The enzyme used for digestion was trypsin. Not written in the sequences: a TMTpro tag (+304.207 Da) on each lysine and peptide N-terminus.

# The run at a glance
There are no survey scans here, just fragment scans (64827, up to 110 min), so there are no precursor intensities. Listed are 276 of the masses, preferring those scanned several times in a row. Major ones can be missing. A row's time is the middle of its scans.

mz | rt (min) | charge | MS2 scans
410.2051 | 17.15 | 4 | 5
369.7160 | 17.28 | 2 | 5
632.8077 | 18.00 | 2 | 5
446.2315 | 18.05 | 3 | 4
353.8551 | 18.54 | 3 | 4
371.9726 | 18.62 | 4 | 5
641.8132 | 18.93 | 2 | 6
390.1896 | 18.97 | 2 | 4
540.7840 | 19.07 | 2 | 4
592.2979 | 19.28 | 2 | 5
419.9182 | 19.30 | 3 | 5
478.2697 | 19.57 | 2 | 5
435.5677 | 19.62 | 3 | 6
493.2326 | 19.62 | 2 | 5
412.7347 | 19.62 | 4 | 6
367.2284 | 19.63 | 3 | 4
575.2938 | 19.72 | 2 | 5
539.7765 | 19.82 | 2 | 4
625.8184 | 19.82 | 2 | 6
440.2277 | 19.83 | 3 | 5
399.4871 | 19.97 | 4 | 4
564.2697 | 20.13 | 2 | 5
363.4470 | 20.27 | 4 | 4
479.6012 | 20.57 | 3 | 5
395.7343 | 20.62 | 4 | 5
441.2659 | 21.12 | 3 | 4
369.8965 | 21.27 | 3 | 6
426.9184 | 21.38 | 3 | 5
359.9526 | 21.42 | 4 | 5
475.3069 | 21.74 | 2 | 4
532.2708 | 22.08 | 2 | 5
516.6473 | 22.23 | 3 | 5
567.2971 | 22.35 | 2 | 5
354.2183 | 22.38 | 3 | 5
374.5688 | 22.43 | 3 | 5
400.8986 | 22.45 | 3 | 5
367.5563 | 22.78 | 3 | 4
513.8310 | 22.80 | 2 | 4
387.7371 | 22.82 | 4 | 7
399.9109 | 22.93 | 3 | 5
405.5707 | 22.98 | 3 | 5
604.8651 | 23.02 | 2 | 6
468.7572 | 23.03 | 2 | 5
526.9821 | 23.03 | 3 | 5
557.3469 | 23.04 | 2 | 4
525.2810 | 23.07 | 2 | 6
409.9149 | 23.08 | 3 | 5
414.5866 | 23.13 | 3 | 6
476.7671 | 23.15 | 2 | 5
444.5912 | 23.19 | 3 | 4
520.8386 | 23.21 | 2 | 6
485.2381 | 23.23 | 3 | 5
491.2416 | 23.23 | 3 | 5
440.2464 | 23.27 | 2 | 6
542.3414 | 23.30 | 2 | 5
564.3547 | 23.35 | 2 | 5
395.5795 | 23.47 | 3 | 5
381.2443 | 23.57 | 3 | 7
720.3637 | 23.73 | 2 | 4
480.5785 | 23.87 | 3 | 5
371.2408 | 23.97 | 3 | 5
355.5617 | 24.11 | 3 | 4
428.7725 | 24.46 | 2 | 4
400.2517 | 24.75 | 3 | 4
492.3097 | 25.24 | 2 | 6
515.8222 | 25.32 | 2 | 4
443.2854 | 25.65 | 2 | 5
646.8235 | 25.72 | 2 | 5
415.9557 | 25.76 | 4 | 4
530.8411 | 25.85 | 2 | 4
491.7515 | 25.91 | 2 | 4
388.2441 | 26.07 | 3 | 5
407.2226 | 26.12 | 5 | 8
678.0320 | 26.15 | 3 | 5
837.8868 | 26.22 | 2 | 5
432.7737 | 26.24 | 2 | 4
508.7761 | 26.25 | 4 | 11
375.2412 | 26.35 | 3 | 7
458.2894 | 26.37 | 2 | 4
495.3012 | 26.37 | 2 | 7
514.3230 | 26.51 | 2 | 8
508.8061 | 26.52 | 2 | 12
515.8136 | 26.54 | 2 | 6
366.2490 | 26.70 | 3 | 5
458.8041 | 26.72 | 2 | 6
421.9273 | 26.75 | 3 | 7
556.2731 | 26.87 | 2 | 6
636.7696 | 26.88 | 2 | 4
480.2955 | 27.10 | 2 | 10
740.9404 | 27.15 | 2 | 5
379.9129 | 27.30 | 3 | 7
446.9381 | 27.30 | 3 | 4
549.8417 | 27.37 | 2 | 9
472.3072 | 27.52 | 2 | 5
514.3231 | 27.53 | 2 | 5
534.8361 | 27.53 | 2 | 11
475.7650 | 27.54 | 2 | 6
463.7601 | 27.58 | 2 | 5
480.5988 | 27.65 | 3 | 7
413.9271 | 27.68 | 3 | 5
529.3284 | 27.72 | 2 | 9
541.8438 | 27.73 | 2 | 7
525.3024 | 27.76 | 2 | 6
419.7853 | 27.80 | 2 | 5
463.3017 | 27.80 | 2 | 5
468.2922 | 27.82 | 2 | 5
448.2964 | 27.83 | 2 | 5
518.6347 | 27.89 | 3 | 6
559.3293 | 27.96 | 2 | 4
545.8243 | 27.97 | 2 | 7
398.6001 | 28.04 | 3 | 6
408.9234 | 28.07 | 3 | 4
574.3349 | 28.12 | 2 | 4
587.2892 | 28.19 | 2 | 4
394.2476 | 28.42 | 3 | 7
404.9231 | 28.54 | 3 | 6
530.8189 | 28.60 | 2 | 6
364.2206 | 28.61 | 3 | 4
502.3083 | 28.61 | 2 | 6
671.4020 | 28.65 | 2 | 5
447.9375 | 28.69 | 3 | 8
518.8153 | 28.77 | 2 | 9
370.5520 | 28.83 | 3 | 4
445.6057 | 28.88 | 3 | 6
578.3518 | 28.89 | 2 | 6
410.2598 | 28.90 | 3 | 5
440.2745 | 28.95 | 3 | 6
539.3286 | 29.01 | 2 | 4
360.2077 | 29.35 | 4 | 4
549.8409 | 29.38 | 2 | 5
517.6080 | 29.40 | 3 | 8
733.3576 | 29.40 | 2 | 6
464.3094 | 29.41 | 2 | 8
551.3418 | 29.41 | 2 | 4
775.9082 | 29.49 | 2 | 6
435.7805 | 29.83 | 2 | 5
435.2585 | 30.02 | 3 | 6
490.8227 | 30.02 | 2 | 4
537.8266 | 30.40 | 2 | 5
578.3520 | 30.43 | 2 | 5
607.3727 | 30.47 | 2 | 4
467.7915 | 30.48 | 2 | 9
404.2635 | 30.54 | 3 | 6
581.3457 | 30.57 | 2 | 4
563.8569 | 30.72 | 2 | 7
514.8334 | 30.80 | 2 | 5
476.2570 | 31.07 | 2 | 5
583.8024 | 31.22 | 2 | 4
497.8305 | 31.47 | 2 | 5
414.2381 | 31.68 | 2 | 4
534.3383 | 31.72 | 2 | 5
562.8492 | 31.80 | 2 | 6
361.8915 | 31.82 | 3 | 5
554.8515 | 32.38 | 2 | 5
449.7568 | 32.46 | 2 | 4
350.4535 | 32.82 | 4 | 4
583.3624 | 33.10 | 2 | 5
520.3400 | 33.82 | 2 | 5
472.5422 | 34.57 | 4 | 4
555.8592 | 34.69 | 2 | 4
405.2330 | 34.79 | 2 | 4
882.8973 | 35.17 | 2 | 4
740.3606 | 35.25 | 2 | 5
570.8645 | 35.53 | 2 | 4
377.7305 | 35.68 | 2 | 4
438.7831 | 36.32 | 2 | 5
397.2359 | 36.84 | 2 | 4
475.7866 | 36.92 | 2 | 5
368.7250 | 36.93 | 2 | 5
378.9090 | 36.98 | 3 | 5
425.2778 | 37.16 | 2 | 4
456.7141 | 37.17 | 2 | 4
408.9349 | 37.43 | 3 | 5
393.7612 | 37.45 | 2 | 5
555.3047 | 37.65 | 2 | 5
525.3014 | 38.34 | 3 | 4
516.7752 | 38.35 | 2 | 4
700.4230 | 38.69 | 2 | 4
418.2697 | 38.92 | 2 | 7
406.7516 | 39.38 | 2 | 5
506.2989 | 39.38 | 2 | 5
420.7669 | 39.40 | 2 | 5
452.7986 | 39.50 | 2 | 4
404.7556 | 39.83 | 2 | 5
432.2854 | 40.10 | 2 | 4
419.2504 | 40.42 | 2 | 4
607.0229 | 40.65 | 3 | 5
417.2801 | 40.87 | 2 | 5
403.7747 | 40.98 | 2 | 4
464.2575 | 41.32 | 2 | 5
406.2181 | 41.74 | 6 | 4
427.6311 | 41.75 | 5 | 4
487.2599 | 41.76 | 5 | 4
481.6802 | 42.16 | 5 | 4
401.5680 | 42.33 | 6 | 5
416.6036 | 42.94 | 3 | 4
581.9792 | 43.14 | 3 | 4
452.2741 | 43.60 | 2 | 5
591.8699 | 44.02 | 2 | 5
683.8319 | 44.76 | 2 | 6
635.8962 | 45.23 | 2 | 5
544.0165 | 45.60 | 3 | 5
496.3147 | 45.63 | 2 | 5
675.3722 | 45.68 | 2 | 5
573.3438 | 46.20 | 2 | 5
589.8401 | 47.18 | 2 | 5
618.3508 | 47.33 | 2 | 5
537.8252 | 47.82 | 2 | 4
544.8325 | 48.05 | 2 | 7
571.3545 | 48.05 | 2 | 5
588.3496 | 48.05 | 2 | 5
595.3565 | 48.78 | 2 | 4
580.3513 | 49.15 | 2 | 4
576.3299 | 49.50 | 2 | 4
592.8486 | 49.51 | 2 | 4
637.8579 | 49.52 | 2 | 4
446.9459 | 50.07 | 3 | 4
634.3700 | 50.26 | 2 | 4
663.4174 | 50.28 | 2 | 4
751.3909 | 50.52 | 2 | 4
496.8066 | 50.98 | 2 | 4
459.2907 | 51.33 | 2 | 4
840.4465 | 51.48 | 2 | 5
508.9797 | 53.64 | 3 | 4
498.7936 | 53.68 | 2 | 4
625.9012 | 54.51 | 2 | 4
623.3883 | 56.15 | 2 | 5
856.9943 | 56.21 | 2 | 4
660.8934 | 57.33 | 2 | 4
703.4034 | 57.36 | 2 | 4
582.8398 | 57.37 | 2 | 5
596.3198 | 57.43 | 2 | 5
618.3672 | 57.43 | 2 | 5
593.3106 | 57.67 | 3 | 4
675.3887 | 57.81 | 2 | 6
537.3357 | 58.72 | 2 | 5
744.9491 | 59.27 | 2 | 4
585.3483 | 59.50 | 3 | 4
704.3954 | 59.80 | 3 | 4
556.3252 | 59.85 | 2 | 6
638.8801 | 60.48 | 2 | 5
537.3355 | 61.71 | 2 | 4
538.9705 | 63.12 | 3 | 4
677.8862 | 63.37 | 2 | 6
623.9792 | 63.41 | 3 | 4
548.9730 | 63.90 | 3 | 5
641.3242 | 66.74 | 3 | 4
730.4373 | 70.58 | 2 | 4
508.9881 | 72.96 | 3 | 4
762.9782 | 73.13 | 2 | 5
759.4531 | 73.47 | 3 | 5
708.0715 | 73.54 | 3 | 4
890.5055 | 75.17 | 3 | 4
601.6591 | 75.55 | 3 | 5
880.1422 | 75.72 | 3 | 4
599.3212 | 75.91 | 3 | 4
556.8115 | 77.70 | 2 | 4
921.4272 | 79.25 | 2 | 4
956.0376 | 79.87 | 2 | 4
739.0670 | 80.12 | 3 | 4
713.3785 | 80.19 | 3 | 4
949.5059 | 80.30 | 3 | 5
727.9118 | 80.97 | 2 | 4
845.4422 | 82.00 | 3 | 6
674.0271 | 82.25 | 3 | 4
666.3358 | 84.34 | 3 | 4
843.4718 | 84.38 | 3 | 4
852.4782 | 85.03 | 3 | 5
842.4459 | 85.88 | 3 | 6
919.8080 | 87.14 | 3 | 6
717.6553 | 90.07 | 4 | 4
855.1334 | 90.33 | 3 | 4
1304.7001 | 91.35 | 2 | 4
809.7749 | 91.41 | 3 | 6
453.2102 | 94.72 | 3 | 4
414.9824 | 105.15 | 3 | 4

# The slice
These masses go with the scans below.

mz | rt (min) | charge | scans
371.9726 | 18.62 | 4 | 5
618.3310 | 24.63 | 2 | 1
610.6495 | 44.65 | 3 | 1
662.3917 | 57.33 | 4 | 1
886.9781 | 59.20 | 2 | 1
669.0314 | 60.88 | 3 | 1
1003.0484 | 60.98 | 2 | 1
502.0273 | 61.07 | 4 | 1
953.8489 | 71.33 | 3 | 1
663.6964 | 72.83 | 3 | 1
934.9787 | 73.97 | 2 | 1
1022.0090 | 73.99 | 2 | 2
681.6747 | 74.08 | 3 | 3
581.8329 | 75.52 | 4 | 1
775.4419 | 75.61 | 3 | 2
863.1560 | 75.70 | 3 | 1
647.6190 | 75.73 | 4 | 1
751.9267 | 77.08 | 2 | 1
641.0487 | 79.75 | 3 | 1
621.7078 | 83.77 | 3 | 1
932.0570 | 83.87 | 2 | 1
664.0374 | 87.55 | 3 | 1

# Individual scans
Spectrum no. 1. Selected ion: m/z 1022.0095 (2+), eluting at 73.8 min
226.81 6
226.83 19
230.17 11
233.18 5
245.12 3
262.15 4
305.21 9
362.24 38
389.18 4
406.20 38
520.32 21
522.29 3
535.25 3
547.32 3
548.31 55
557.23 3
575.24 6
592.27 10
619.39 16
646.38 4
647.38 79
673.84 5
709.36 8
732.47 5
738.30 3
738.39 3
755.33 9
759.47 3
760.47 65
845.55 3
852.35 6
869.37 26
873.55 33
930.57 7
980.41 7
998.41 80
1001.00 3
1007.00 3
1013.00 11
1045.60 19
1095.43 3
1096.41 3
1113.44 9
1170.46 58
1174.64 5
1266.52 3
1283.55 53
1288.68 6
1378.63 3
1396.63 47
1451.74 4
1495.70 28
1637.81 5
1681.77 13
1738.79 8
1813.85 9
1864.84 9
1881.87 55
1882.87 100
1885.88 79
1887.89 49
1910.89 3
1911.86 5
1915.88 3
Peak identities: 998.41 = y9+ | 647.38 = b3+ | 760.47 = b4+ | 1170.46 = y11+ | 548.31 = b2+ | 1283.55 = y12+ | 1396.63 = y13+ | 406.20 = y4+ | 362.24 = b1+ | 873.55 = b5+ | 1495.70 = y14+ | 869.37 = y8+ | 520.32 = a2+ | 1045.60 = b7+ | 619.39 = a3+ | 1681.77 = y15+ | 1013.00 = precursor-H2O++ | 592.27 = y6+ | 755.33 = y7+ | 305.21 = tag ion | 1113.44 = y10+ | 980.41 = y9-H2O+ | 930.57 = b6+ | 852.35 = y8-NH3+ | 575.24 = y6-NH3+ | 1288.68 = b9+ | 1174.64 = b8+ | 1637.81 = b12+ | 732.47 = a4+ | 262.15 = y2+ | 389.18 = y4-NH3+ | 1451.74 = b10+ | 738.30 = y7-NH3+ | 245.12 = y2-NH3+ | 1266.52 = y12-NH3+ | 845.55 = a5+ | 1096.41 = y10-NH3+ | 1095.43 = y10-H2O+ | 535.25 = y5+ | 1378.63 = y13-H2O+ | 557.23 = y10++
Possible sequences:
#1 GWVIIGDENYGEGSSR [confident]

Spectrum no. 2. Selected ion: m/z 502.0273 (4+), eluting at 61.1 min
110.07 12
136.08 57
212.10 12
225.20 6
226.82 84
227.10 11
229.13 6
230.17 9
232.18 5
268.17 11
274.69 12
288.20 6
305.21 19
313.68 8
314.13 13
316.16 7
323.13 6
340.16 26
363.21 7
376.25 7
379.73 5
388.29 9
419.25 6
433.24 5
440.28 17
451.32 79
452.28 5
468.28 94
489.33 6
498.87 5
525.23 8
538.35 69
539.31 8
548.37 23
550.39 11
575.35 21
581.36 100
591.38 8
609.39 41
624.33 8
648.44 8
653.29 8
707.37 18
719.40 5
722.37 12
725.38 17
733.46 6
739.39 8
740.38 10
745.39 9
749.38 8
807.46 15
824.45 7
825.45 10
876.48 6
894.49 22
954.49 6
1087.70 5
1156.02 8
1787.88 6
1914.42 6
Peak identities: 581.36 = b2+ | 468.28 = b1+ | 451.32 = y1+ | 538.35 = y2+ | 136.08 = imm Y | 609.39 = y3+ | 340.16 = internal PNQ | 894.49 = b5+ | 305.21 = tag ion | 440.28 = a1+ | 807.46 = b4+ | 314.13 = internal PES | 212.10 = internal PN | 227.10 = internal PE | 653.29 = internal PESPNQ | 591.38 = y3-H2O+ | 525.23 = internal PESPN | 876.48 = b5-H2O+
Possible sequences:
#1 YLPESPNQYASK [confident]

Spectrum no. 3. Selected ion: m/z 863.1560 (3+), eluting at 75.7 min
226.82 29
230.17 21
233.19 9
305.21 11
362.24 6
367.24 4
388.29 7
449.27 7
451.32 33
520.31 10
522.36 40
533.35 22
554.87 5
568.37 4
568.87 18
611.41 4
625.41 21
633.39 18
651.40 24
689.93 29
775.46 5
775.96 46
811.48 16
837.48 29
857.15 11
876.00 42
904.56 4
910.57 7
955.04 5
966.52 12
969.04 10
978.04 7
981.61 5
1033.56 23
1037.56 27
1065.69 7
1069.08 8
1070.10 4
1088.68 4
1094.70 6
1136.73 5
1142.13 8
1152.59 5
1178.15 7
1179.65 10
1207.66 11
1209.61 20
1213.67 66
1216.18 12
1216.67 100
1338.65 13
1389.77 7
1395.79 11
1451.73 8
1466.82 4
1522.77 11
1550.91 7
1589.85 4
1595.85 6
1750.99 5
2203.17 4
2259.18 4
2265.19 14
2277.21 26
Peak identities: 775.96 = b10++ | 876.00 = b12++ | 522.36 = y2+ | 451.32 = y1+ | 689.93 = b8++ | 837.48 = y4+ | 1037.56 = y6+ | 651.40 = y3+ | 1033.56 = b14++ | 533.35 = b5++ | 625.41 = b7++ | 1209.61 = y8+ | 568.87 = b6++ | 633.39 = b4+ | 811.48 = b11++ | 1338.65 = y9+ | 966.52 = y5+ | 1522.77 = y11+ | 857.15 = precursor-H2O+++ | 305.21 = tag ion | 520.31 = b3+ | 969.04 = b13++ | 1069.08 = b15++ | 1451.73 = y10+ | 1065.69 = b5+ | 1550.91 = b10+ | 449.27 = b2+ | 978.04 = y12++ | 362.24 = b1+ | 1152.59 = y7+ | 1136.73 = b6+ | 1750.99 = b12+ | 1070.10 = y14++
Possible sequences:
#1 GSALKALEGDAEWEAK [confident]

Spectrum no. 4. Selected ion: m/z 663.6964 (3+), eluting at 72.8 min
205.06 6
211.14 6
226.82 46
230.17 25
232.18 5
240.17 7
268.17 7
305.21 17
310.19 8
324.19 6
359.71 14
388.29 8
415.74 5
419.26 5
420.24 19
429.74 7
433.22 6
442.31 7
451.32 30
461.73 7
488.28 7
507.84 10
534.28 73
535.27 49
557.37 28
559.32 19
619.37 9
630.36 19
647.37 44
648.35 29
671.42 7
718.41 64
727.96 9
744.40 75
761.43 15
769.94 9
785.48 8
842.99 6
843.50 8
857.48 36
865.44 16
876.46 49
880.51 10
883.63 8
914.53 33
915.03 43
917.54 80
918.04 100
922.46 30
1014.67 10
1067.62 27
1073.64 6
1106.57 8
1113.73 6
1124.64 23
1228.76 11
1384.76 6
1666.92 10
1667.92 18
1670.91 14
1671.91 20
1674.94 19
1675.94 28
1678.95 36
Peak identities: 744.40 = y7+ | 534.28 = b2+ | 718.41 = b4+ | 647.37 = b3+ | 857.48 = y8+ | 922.46 = b6+ | 1067.62 = y10+ | 1124.64 = y11+ | 420.24 = y8-H2O++ | 559.32 = y5+ | 630.36 = y6+ | 1667.92 = b14-H2O+ | 305.21 = tag ion | 865.44 = b5+ | 619.37 = a3+ | 488.28 = y4+ | 268.17 = internal GPL | 419.26 = b1+
Possible sequences:
#1 NDIAM(ox)GPLINAAALER [confident]
Probable co-eluting peptide: DDIIDVMKK, charge 3, m/z 663.73; its peaks: 451.32 = y1+ | 535.27 = b2+ | 648.35 = b3+ | 761.43 = b4+ | 876.46 = b5+ | 883.63 = y2+ | 1014.67 = y3+ | 1106.57 = b7+ | 1113.73 = y4+ | 1228.76 = y5+

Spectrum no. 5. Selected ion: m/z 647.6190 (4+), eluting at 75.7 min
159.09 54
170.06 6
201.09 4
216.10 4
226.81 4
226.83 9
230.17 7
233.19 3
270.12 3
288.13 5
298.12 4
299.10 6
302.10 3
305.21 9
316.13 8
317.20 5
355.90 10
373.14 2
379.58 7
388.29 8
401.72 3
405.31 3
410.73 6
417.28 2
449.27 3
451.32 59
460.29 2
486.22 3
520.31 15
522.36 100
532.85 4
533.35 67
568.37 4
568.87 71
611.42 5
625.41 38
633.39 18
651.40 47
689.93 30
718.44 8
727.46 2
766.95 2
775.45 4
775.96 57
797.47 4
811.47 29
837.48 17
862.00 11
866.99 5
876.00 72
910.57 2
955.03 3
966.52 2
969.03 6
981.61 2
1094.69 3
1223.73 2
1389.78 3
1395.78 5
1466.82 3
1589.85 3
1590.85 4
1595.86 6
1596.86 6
Same neutral mass as scan 3, at another charge and at about the same time. Shared peaks include scan 3's b11++, b12++, b13++, y1+, y2+, y3+, y4+ and y5+.
Peak identities: 522.36 = y2+ | 876.00 = b12++ | 568.87 = b6++ | 533.35 = b5++ | 451.32 = y1+ | 775.96 = b10++ | 159.09 = imm W | 651.40 = y3+ | 625.41 = b7++ | 689.93 = b8++ | 811.47 = b11++ | 633.39 = b4+ | 837.48 = y4+ | 520.31 = b3+ | 305.21 = tag ion | 718.44 = b9++ | 316.13 = internal EW | 969.03 = b13++ | 410.73 = y4-NH3++ | 866.99 = b12-H2O++ | 288.13 = internal EW-CO | 317.20 = y3-H2O++ | 201.09 = internal AE | 298.12 = internal EW-H2O | 302.10 = internal EGD | 449.27 = b2+ | 766.95 = b10-H2O++ | 373.14 = internal EGDA | 966.52 = y5+
Possible sequences:
#1 GSALKALEGDAEWEAK [confident]

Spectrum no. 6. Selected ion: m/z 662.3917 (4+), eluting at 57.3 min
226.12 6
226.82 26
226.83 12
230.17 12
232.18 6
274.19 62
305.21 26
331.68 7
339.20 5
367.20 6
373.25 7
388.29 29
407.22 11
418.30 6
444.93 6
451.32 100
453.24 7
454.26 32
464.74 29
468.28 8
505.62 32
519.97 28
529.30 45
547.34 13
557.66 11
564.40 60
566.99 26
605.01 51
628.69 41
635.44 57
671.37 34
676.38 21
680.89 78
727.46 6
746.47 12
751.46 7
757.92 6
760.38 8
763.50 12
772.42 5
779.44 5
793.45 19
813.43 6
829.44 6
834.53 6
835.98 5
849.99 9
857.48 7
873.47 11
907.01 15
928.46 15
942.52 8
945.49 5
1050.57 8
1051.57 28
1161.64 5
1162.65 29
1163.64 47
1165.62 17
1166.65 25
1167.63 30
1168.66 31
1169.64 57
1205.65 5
Peak identities: 451.32 = y1+ | 680.89 = b6++ | 564.40 = y2+ | 635.44 = y3+ | 605.01 = b11+++ | 529.30 = b9+++ | 628.69 = b12+++ | 671.37 = b13+++ | 454.26 = b6+++ | 505.62 = b8+++ | 464.74 = b5++ | 566.99 = b10+++ | 305.21 = tag ion | 676.38 = b3+ | 793.45 = b9++ | 928.46 = b5+ | 907.01 = b11++ | 547.34 = b2+ | 763.50 = y4+ | 746.47 = y4-NH3+ | 407.22 = b4++ | 849.99 = b10++ | 942.52 = b12++ | 834.53 = y5+ | 226.12 = internal PGA | 418.30 = b1+ | 757.92 = b8++ | 339.20 = internal PGAL
Possible sequences:
#1 IEEHDKPGALNAQALK [confident]

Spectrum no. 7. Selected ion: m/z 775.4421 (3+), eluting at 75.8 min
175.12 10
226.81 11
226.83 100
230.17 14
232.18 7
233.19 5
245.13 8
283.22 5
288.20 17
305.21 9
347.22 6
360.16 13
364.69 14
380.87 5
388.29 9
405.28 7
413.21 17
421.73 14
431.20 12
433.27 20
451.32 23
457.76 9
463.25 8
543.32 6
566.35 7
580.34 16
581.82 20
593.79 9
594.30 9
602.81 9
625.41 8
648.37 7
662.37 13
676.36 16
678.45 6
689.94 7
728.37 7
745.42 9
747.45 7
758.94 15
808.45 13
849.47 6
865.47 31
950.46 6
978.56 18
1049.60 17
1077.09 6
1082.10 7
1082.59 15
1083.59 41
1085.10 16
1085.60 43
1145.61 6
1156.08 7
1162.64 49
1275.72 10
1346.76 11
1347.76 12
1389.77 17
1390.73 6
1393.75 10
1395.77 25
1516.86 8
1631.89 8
Peak identities: 1162.64 = y7+ | 865.47 = b5+ | 581.82 = y7++ | 433.27 = b1+ | 978.56 = b6+ | 1049.60 = b7+ | 580.34 = b2+ | 758.94 = y11++ | 808.45 = b4+ | 1347.76 = y9+ iso1 | 1346.76 = y9+ | 175.12 = y1+ | 1275.72 = y8+ | 305.21 = tag ion | 1516.86 = y11+ | 1631.89 = y12+ | 405.28 = a1+ | 1145.61 = y7-NH3+
Possible sequences:
#1 QFIDGLALPEEEKAR [confident]

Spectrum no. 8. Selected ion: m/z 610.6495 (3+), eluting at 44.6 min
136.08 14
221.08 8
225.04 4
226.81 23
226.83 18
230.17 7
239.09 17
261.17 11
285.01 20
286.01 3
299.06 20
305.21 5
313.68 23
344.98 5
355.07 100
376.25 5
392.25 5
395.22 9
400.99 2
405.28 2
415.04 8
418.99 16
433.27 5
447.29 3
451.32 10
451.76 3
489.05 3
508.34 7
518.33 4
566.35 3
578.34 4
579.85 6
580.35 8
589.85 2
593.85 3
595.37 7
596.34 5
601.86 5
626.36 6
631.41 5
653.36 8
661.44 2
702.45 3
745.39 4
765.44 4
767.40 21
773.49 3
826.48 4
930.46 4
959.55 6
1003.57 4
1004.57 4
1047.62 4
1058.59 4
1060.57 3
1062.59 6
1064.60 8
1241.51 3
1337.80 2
Peak identities: 767.40 = b5+ | 136.08 = imm Y | 451.32 = y1+ | 653.36 = b4+ | 508.34 = y2+ | 595.37 = y3+ | 305.21 = tag ion | 596.34 = b3+ | 433.27 = b2+ | 765.44 = y5-CH4SO+ | 930.46 = b6+ | 405.28 = a2+
Possible sequences:
#1 GAYGNYASM(ox)SGK [confident]

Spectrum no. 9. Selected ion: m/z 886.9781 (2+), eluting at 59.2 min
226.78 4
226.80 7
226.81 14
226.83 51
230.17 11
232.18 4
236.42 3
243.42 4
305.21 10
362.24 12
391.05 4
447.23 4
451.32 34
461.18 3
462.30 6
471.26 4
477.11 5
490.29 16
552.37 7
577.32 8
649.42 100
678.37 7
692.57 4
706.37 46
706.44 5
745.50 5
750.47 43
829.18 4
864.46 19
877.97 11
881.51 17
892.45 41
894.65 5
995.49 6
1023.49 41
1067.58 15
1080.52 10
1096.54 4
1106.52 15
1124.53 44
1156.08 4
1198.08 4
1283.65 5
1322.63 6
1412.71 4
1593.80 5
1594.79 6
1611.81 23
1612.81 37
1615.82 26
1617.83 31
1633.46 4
Peak identities: 649.42 = y3+ | 706.37 = b4+ | 1124.53 = b7+ | 750.47 = y4+ | 892.45 = b5+ | 1023.49 = b6+ | 451.32 = y1+ | 864.46 = a5+ | 881.51 = y5+ | 490.29 = b2+ | 1067.58 = y6+ | 1106.52 = b7-H2O+ | 362.24 = b1+ | 877.97 = precursor-H2O++ | 305.21 = tag ion | 577.32 = b3+ | 678.37 = a4+ | 552.37 = y2+ | 462.30 = a2+ | 995.49 = a6+ | 1322.63 = b9+ | 1283.65 = y8+ | 1096.54 = a7+
Possible sequences:
#1 GQSEWMTPTK [confident]

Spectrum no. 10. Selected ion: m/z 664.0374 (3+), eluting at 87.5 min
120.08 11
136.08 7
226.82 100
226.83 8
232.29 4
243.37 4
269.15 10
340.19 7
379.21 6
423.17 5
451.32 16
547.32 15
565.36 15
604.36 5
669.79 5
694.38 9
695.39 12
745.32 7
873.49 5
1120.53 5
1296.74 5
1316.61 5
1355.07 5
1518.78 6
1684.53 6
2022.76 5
Peak identities: no assignments
Possible sequences: unidentified

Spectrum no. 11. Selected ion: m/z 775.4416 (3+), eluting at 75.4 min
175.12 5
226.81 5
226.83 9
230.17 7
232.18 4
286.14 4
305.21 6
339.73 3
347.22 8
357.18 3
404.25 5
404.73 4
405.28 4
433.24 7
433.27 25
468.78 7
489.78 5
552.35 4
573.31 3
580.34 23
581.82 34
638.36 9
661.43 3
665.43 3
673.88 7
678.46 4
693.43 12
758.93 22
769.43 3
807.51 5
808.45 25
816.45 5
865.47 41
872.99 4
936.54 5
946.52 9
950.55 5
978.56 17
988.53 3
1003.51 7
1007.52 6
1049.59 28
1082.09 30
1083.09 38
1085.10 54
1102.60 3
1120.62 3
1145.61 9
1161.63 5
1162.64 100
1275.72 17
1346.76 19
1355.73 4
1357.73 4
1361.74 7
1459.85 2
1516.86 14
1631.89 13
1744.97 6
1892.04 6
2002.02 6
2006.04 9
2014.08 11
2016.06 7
Same precursor as scan 7 and at about the same time. The peaks in common include that scan's y1+, y7+, y7++, y8+, y9+, y11+, y11++ and y12+.
Peak identities: 1162.64 = y7+ | 865.47 = b5+ | 581.82 = y7++ | 1049.59 = b7+ | 808.45 = b4+ | 433.27 = b1+ | 580.34 = b2+ | 758.93 = y11++ | 1346.76 = y9+ | 1275.72 = y8+ | 978.56 = b6+ | 1516.86 = y11+ | 1631.89 = y12+ | 693.43 = b3+ | 638.36 = y8++ | 1145.61 = y7-NH3+ | 946.52 = y14++ | 468.78 = y5++ | 673.88 = y9++ | 1892.04 = y14+ | 305.21 = tag ion | 1744.97 = y13+ | 175.12 = y1+ | 404.25 = y4++ | 807.51 = y4+ | 816.45 = y12++ | 936.54 = y5+ | 405.28 = a1+ | 552.35 = a2+ | 286.14 = internal IDG | 872.99 = y13++ | 678.46 = y3+ | 769.43 = precursor-H2O+++ | 988.53 = internal PEEEKA | 665.43 = a3+ | 661.43 = y3-NH3+ | 357.18 = internal DGLA | 339.73 = y3++ | 573.31 = y7-NH3++ | 1459.85 = y10+
Possible sequences:
#1 QFIDGLALPEEEKAR [confident]

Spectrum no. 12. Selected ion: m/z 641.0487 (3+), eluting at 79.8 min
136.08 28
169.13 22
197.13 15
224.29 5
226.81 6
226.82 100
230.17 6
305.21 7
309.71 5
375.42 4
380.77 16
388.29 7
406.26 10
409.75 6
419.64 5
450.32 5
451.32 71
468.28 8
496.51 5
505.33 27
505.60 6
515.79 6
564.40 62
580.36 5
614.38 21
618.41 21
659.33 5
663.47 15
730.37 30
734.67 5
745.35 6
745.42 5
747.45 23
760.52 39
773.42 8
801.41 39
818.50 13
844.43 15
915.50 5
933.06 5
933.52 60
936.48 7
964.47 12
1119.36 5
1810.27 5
Peak identities: 451.32 = y1+ | 564.40 = y2+ | 933.52 = b6+ | 760.52 = y4+ | 505.33 = b2+ | 747.45 = b4+ | 169.13 = internal PV-CO | 618.41 = b3+ | 380.77 = y4++ | 663.47 = y3+ | 197.13 = internal PV | 818.50 = b5+ | 406.26 = b1+ | 305.21 = tag ion | 915.50 = b6-H2O+
Possible sequences:
#1 TVLEADPMPVIK [confident]

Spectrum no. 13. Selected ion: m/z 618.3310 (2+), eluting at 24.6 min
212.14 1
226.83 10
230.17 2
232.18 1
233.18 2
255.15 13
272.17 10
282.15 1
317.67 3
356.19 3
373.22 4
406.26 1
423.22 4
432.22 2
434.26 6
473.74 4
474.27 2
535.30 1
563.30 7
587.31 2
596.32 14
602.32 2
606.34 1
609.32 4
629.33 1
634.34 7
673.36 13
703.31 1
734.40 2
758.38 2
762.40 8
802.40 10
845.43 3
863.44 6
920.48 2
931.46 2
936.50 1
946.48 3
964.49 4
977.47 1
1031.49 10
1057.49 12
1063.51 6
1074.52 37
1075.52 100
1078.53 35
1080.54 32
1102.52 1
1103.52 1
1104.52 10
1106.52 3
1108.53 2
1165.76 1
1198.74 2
Peak identities: 255.15 = y2-NH3+ | 673.36 = y6+ | 272.17 = y2+ | 802.40 = y7+ | 762.40 = b4+ | 634.34 = b3+ | 563.30 = b2+ | 863.44 = b5+ | 434.26 = b1+ | 964.49 = b6+ | 609.32 = precursor-H2O++ | 373.22 = y3+ | 946.48 = b6-H2O+ | 845.43 = b5-H2O+ | 356.19 = y3-NH3+ | 734.40 = a4+ | 602.32 = y5+ | 474.27 = y4+ | 606.34 = a3+ | 535.30 = a2+ | 936.50 = a6+ | 406.26 = a1+
Possible sequences:
#1 EEAQTTPR [confident]

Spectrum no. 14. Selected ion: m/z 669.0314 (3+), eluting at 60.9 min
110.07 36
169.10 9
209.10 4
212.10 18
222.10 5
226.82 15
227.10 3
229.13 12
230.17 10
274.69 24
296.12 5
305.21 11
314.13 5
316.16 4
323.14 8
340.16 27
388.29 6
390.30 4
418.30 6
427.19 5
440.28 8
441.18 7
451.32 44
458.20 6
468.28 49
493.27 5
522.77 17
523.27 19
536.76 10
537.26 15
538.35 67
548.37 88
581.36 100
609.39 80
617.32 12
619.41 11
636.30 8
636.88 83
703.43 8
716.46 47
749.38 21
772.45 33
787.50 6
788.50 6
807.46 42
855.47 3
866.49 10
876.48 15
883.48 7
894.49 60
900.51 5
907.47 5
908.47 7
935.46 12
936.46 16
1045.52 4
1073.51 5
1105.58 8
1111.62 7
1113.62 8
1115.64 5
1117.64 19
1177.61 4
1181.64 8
Same neutral mass as scan 2, at another charge and at about the same time. Recurring here: scan 2's b1+, b2+, b4+, b5+, y1+, y2+ and y3+.
Peak identities: 581.36 = b2+ | 609.39 = y3+ | 538.35 = y2+ | 894.49 = b5+ | 468.28 = b1+ | 451.32 = y1+ | 807.46 = b4+ | 772.45 = y4+ | 340.16 = internal PNQ | 212.10 = internal PN | 876.48 = b5-H2O+ | 305.21 = tag ion | 866.49 = a5+ | 1105.58 = b7+ | 440.28 = a1+ | 1111.62 = y7+ | 883.48 = y5-NH3+ | 296.12 = internal PES-H2O | 900.51 = y5+ | 427.19 = internal SPNQ | 314.13 = internal PES | 227.10 = internal PE
Possible sequences:
#1 YLPESPNQYASK [confident]

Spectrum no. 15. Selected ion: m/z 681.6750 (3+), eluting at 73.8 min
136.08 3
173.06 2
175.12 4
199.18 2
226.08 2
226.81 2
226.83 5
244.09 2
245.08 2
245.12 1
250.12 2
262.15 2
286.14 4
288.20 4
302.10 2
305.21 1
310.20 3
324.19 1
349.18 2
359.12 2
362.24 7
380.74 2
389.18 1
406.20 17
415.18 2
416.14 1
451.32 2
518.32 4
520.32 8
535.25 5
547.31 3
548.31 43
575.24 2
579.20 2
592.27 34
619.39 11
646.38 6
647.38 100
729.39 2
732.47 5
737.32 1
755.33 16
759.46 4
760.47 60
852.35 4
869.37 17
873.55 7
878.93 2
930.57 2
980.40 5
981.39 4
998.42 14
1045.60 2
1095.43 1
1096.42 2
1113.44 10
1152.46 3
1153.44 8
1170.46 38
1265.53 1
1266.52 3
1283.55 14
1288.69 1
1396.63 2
The same neutral mass as scan 1, in a different charge state and at about the same time. The peaks in common include that scan's y6+, y7+, y8+, y9+, y10+, y11+, y12+ and y13+.
Peak identities: 647.38 = b3+ | 760.47 = b4+ | 548.31 = b2+ | 1170.46 = y11+ | 592.27 = y6+ | 869.37 = y8+ | 406.20 = y4+ | 755.33 = y7+ | 1283.55 = y12+ | 998.42 = y9+ | 619.39 = a3+ | 1113.44 = y10+ | 1153.44 = y11-NH3+ | 520.32 = a2+ | 362.24 = b1+ | 873.55 = b5+ | 980.40 = y9-H2O+ | 535.25 = y5+ | 732.47 = a4+ | 286.14 = internal IGD | 852.35 = y8-NH3+ | 175.12 = y1+ | 981.39 = y9-NH3+ | 136.08 = imm Y | 1266.52 = y12-NH3+ | 1152.46 = y11-H2O+ | 575.24 = y6-NH3+ | 1045.60 = b7+ | 262.15 = y2+ | 245.08 = internal DE | 1096.42 = y10-NH3+ | 415.18 = internal IGDE | 173.06 = internal GD | 359.12 = internal DEN | 1396.63 = y13+ | 244.09 = internal EN | 302.10 = internal GDE | 226.08 = internal EN-H2O | 930.57 = b6+ | 349.18 = y3+ | 389.18 = y4-NH3+ | 305.21 = tag ion | 245.12 = y2-NH3+ | 1265.53 = y12-H2O+ | 1288.69 = b9+ | 416.14 = internal GDEN | 737.32 = y7-H2O+ | 1095.43 = y10-H2O+
Possible sequences:
#1 GWVIIGDENYGEGSSR [confident]

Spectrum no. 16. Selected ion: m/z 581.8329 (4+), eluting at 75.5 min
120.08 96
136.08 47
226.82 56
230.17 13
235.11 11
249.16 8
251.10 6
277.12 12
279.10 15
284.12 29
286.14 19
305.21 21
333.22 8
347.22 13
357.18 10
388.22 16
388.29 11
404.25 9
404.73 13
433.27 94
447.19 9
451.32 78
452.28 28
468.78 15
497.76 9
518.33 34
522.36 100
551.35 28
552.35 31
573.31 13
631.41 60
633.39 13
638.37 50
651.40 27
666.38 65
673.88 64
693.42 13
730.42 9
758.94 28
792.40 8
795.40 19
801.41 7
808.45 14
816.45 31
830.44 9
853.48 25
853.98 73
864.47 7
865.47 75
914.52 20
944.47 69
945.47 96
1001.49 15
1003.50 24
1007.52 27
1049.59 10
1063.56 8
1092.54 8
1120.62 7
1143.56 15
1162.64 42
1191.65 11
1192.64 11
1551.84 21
Same neutral mass as scan 11, at another charge and at about the same time. Recurring here: that scan's b7+, y4++, y5++, y7+, y8++, y9++, y11++ and y12++.
Peak identities: 120.08 = imm F | 433.27 = b1+ | 865.47 = b5+ | 673.88 = y9++ | 226.82 = y3+++ | 638.37 = y8++ | 1162.64 = y7+ | 552.35 = a2+ | 816.45 = y12++ | 758.94 = y11++ | 305.21 = tag ion | 286.14 = internal IDG | 388.22 = y7+++ | 468.78 = y5++ | 808.45 = b4+ | 693.42 = b3+ | 633.39 = internal EKA | 573.31 = y7-NH3++ | 1049.59 = b7+ | 357.18 = internal DGLA | 730.42 = y10++ | 404.25 = y4++ | 864.47 = y13-NH3++
Possible sequences:
#1 QFIDGLALPEEEKAR [confident]

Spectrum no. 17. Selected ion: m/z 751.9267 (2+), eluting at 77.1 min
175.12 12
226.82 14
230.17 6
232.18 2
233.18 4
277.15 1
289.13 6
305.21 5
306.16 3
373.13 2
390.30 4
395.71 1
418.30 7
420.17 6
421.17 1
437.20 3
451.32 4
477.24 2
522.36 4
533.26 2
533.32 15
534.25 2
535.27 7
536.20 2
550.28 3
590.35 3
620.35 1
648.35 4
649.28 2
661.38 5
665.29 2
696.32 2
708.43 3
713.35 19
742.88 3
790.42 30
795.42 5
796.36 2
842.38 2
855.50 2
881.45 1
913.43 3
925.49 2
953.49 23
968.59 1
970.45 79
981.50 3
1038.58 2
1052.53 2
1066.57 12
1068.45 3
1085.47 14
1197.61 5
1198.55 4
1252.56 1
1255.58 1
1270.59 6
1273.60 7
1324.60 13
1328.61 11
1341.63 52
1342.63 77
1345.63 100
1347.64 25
Peak identities: 535.27 = b2+ | 305.21 = tag ion | 795.42 = b4+ | 522.36 = y2+ | 451.32 = y1+ | 648.35 = b3+ | 981.50 = b5+ | 708.43 = y3+ | 855.50 = y4+ | 1052.53 = b6+ | 620.35 = a3+ | 968.59 = y5+
Possible sequences:
#1 DDIFWAK [fairly confident]
Probable co-eluting peptide: LDGAEYLMMR, charge 2, m/z 751.89; its peaks: 175.12 = y1+ | 306.16 = y2+ | 437.20 = y3+ | 533.32 = b2+ | 550.28 = y4+ | 590.35 = b3+ | 661.38 = b4+ | 713.35 = y5+ | 790.42 = b5+ | 842.38 = y6+ | 913.43 = y7+ | 953.49 = b6+ | 970.45 = y8+ | 1066.57 = b7+ | 1085.47 = y9+ | 1197.61 = b8+

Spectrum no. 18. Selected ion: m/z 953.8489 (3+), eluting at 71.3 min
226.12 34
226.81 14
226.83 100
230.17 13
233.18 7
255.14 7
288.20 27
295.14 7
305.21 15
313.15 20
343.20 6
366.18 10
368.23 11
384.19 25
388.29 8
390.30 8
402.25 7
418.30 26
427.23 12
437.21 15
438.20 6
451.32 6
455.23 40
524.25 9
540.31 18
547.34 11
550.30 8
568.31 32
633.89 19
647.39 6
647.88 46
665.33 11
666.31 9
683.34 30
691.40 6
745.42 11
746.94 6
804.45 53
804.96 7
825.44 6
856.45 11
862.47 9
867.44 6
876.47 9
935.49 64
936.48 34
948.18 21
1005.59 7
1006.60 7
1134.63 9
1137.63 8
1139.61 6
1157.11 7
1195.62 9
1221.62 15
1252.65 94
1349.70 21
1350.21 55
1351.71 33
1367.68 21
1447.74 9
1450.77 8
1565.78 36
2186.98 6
Peak identities: 1252.65 = y11+ | 804.45 = b10++ | 647.88 = b7++ | 1565.78 = y14+ | 288.20 = y2+ | 418.30 = b1+ | 1367.68 = y12+ | 948.18 = precursor-NH3+++ | 305.21 = tag ion | 1221.62 = y20++ | 745.42 = y6+ | 547.34 = b2+ | 862.47 = b6+ | 876.47 = b12++ | 1195.62 = y10+ | 390.30 = a1+ | 402.25 = y3+ | 1157.11 = y19++ | 691.40 = b4+ | 746.94 = b9++
Possible sequences:
#1 IEGSGNKPTN(deam)GSLSYTLENLR [confident]

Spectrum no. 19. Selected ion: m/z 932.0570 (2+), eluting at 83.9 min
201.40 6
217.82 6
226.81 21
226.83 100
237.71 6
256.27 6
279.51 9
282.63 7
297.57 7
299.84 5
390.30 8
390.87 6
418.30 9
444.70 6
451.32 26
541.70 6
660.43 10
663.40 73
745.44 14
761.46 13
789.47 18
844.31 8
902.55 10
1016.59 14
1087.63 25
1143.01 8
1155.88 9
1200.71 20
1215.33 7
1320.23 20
Peak identities: 663.40 = y3+ | 451.32 = y1+ | 1087.63 = b7+ | 1200.71 = b8+ | 789.47 = b4+ | 1016.59 = b6+ | 660.43 = b3+ | 902.55 = b5+ | 418.30 = b1+ | 390.30 = a1+
Possible sequences:
#1 LLEEINAIPDK [confident]

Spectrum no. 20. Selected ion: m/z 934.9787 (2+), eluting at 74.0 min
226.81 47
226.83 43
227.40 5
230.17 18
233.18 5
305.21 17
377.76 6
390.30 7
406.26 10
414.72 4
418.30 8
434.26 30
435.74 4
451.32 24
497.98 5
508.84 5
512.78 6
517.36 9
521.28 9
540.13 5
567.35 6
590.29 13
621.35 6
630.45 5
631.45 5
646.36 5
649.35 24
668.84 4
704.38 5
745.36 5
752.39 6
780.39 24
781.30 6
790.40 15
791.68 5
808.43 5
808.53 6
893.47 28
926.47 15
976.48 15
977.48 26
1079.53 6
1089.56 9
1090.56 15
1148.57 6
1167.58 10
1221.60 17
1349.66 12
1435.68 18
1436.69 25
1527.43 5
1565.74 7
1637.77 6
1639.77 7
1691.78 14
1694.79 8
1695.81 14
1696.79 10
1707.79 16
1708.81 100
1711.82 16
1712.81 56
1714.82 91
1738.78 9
Peak identities: 434.26 = b1+ | 893.47 = b5+ | 1436.69 = y13+ iso1 | 649.35 = b3+ | 780.39 = b4+ | 1435.68 = y13+ | 305.21 = tag ion | 976.48 = y9+ | 790.40 = y8+ | 926.47 = precursor-NH3++ | 590.29 = y6+ | 406.26 = a1+ | 521.28 = b2+ | 1089.56 = y10+ | 621.35 = a3+ | 752.39 = a4+ | 1148.57 = b7-H2O+ | 1079.53 = b6+
Possible sequences:
#1 ESQMIWSLGASAER [confident]

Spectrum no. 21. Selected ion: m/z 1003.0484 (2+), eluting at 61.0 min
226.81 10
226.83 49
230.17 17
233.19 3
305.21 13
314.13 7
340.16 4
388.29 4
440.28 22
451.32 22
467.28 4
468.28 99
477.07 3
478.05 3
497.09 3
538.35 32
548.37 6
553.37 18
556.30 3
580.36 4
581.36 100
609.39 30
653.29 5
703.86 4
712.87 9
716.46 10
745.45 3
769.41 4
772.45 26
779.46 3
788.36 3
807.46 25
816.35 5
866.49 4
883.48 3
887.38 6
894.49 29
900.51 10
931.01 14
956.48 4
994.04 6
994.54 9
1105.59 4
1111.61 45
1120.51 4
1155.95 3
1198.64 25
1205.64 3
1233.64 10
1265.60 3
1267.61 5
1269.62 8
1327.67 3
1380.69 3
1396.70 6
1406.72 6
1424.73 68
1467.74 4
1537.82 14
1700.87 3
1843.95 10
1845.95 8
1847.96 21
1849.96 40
The same neutral mass as scan 2, at another charge and at about the same time. The peaks in common include scan 2's b1+, b2+, b4+, b5+, y1+, y2+ and y3+.
Peak identities: 581.36 = b2+ | 468.28 = b1+ | 1424.73 = y10+ | 1111.61 = y7+ | 538.35 = y2+ | 609.39 = y3+ | 894.49 = b5+ | 772.45 = y4+ | 807.46 = b4+ | 1198.64 = y8+ | 451.32 = y1+ | 440.28 = a1+ | 553.37 = a2+ | 1537.82 = y11+ | 305.21 = tag ion | 900.51 = y5+ | 1233.64 = b8+ | 994.54 = precursor-NH3++ | 712.87 = y10++ | 314.13 = internal PES | 1406.72 = y10-H2O+ | 1396.70 = b9+ | 994.04 = precursor-H2O++ | 653.29 = internal PESPNQ | 340.16 = internal PNQ | 866.49 = a5+ | 769.41 = y11++ | 703.86 = y10-H2O++ | 1105.59 = b7+ | 1467.74 = b10+ | 1205.64 = a8+ | 1327.67 = y9+ | 779.46 = a4+ | 556.30 = y7++ | 883.48 = y5-NH3+
Possible sequences:
#1 YLPESPNQYASK [confident]

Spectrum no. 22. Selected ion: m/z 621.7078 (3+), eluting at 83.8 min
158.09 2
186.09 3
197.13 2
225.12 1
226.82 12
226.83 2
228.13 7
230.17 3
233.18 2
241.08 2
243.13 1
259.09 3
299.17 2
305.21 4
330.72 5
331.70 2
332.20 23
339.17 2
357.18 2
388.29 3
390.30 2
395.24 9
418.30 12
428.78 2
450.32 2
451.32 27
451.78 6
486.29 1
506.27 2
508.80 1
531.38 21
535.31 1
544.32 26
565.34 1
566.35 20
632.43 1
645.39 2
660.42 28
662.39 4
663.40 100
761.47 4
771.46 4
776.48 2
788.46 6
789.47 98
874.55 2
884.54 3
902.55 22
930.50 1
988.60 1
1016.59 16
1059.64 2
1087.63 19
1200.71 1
Same neutral mass as scan 19, in a different charge state and at about the same time. Recurring here: that scan's b3+, b4+, b5+, b6+, b7+, b8+, y1+ and y3+.
Peak identities: 663.40 = y3+ | 789.47 = b4+ | 660.42 = b3+ | 451.32 = y1+ | 332.20 = y3++ | 902.55 = b5+ | 531.38 = b2+ | 566.35 = y2+ | 1087.63 = b7+ | 1016.59 = b6+ | 418.30 = b1+ | 228.13 = internal IN | 761.47 = a4+ | 771.46 = b4-H2O+ | 305.21 = tag ion | 186.09 = internal NA | 259.09 = internal EE | 884.54 = b5-H2O+ | 339.17 = internal EIN-H2O | 299.17 = internal INA | 874.55 = a5+ | 158.09 = internal NA-CO | 776.48 = y4+ | 357.18 = internal EIN | 390.30 = a1+ | 645.39 = y3-H2O+ | 241.08 = internal EE-H2O | 1059.64 = a7+ | 1200.71 = b8+ | 225.12 = internal LE-H2O | 243.13 = internal LE | 988.60 = a6+ | 632.43 = a3+
Possible sequences:
#1 LLEEINAIPDK [confident]

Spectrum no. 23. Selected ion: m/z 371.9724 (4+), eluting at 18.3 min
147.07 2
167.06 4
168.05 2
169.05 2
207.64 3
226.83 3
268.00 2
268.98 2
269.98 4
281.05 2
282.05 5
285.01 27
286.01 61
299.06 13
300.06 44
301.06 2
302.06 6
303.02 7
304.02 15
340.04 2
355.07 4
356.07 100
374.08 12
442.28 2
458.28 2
Peak identities: 458.28 = y6++ | 442.28 = b1+
Possible sequences:
#1 HQGGGHKR [fairly confident]

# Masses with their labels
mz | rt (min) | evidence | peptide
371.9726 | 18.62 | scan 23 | HQGGGHKR
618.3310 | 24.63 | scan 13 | EEAQTTPR
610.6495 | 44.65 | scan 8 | GAYGNYASM(ox)SGK
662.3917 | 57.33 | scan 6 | IEEHDKPGALNAQALK
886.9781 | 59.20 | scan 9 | GQSEWMTPTK
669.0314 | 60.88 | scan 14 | YLPESPNQYASK
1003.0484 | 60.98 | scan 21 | YLPESPNQYASK
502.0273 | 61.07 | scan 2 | YLPESPNQYASK
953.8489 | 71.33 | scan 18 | IEGSGNKPTN(deam)GSLSYTLENLR
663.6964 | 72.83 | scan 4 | NDIAM(ox)GPLINAAALER
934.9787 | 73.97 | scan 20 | ESQMIWSLGASAER
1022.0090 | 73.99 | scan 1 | GWVIIGDENYGEGSSR
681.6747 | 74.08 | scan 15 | GWVIIGDENYGEGSSR
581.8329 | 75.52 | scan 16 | QFIDGLALPEEEKAR
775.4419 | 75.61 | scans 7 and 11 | QFIDGLALPEEEKAR
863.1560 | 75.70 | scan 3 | GSALKALEGDAEWEAK
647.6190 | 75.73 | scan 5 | GSALKALEGDAEWEAK
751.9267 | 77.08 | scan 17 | DDIFWAK
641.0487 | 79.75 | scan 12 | TVLEADPMPVIK
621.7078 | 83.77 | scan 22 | LLEEINAIPDK
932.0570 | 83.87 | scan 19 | LLEEINAIPDK
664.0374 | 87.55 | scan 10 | not assigned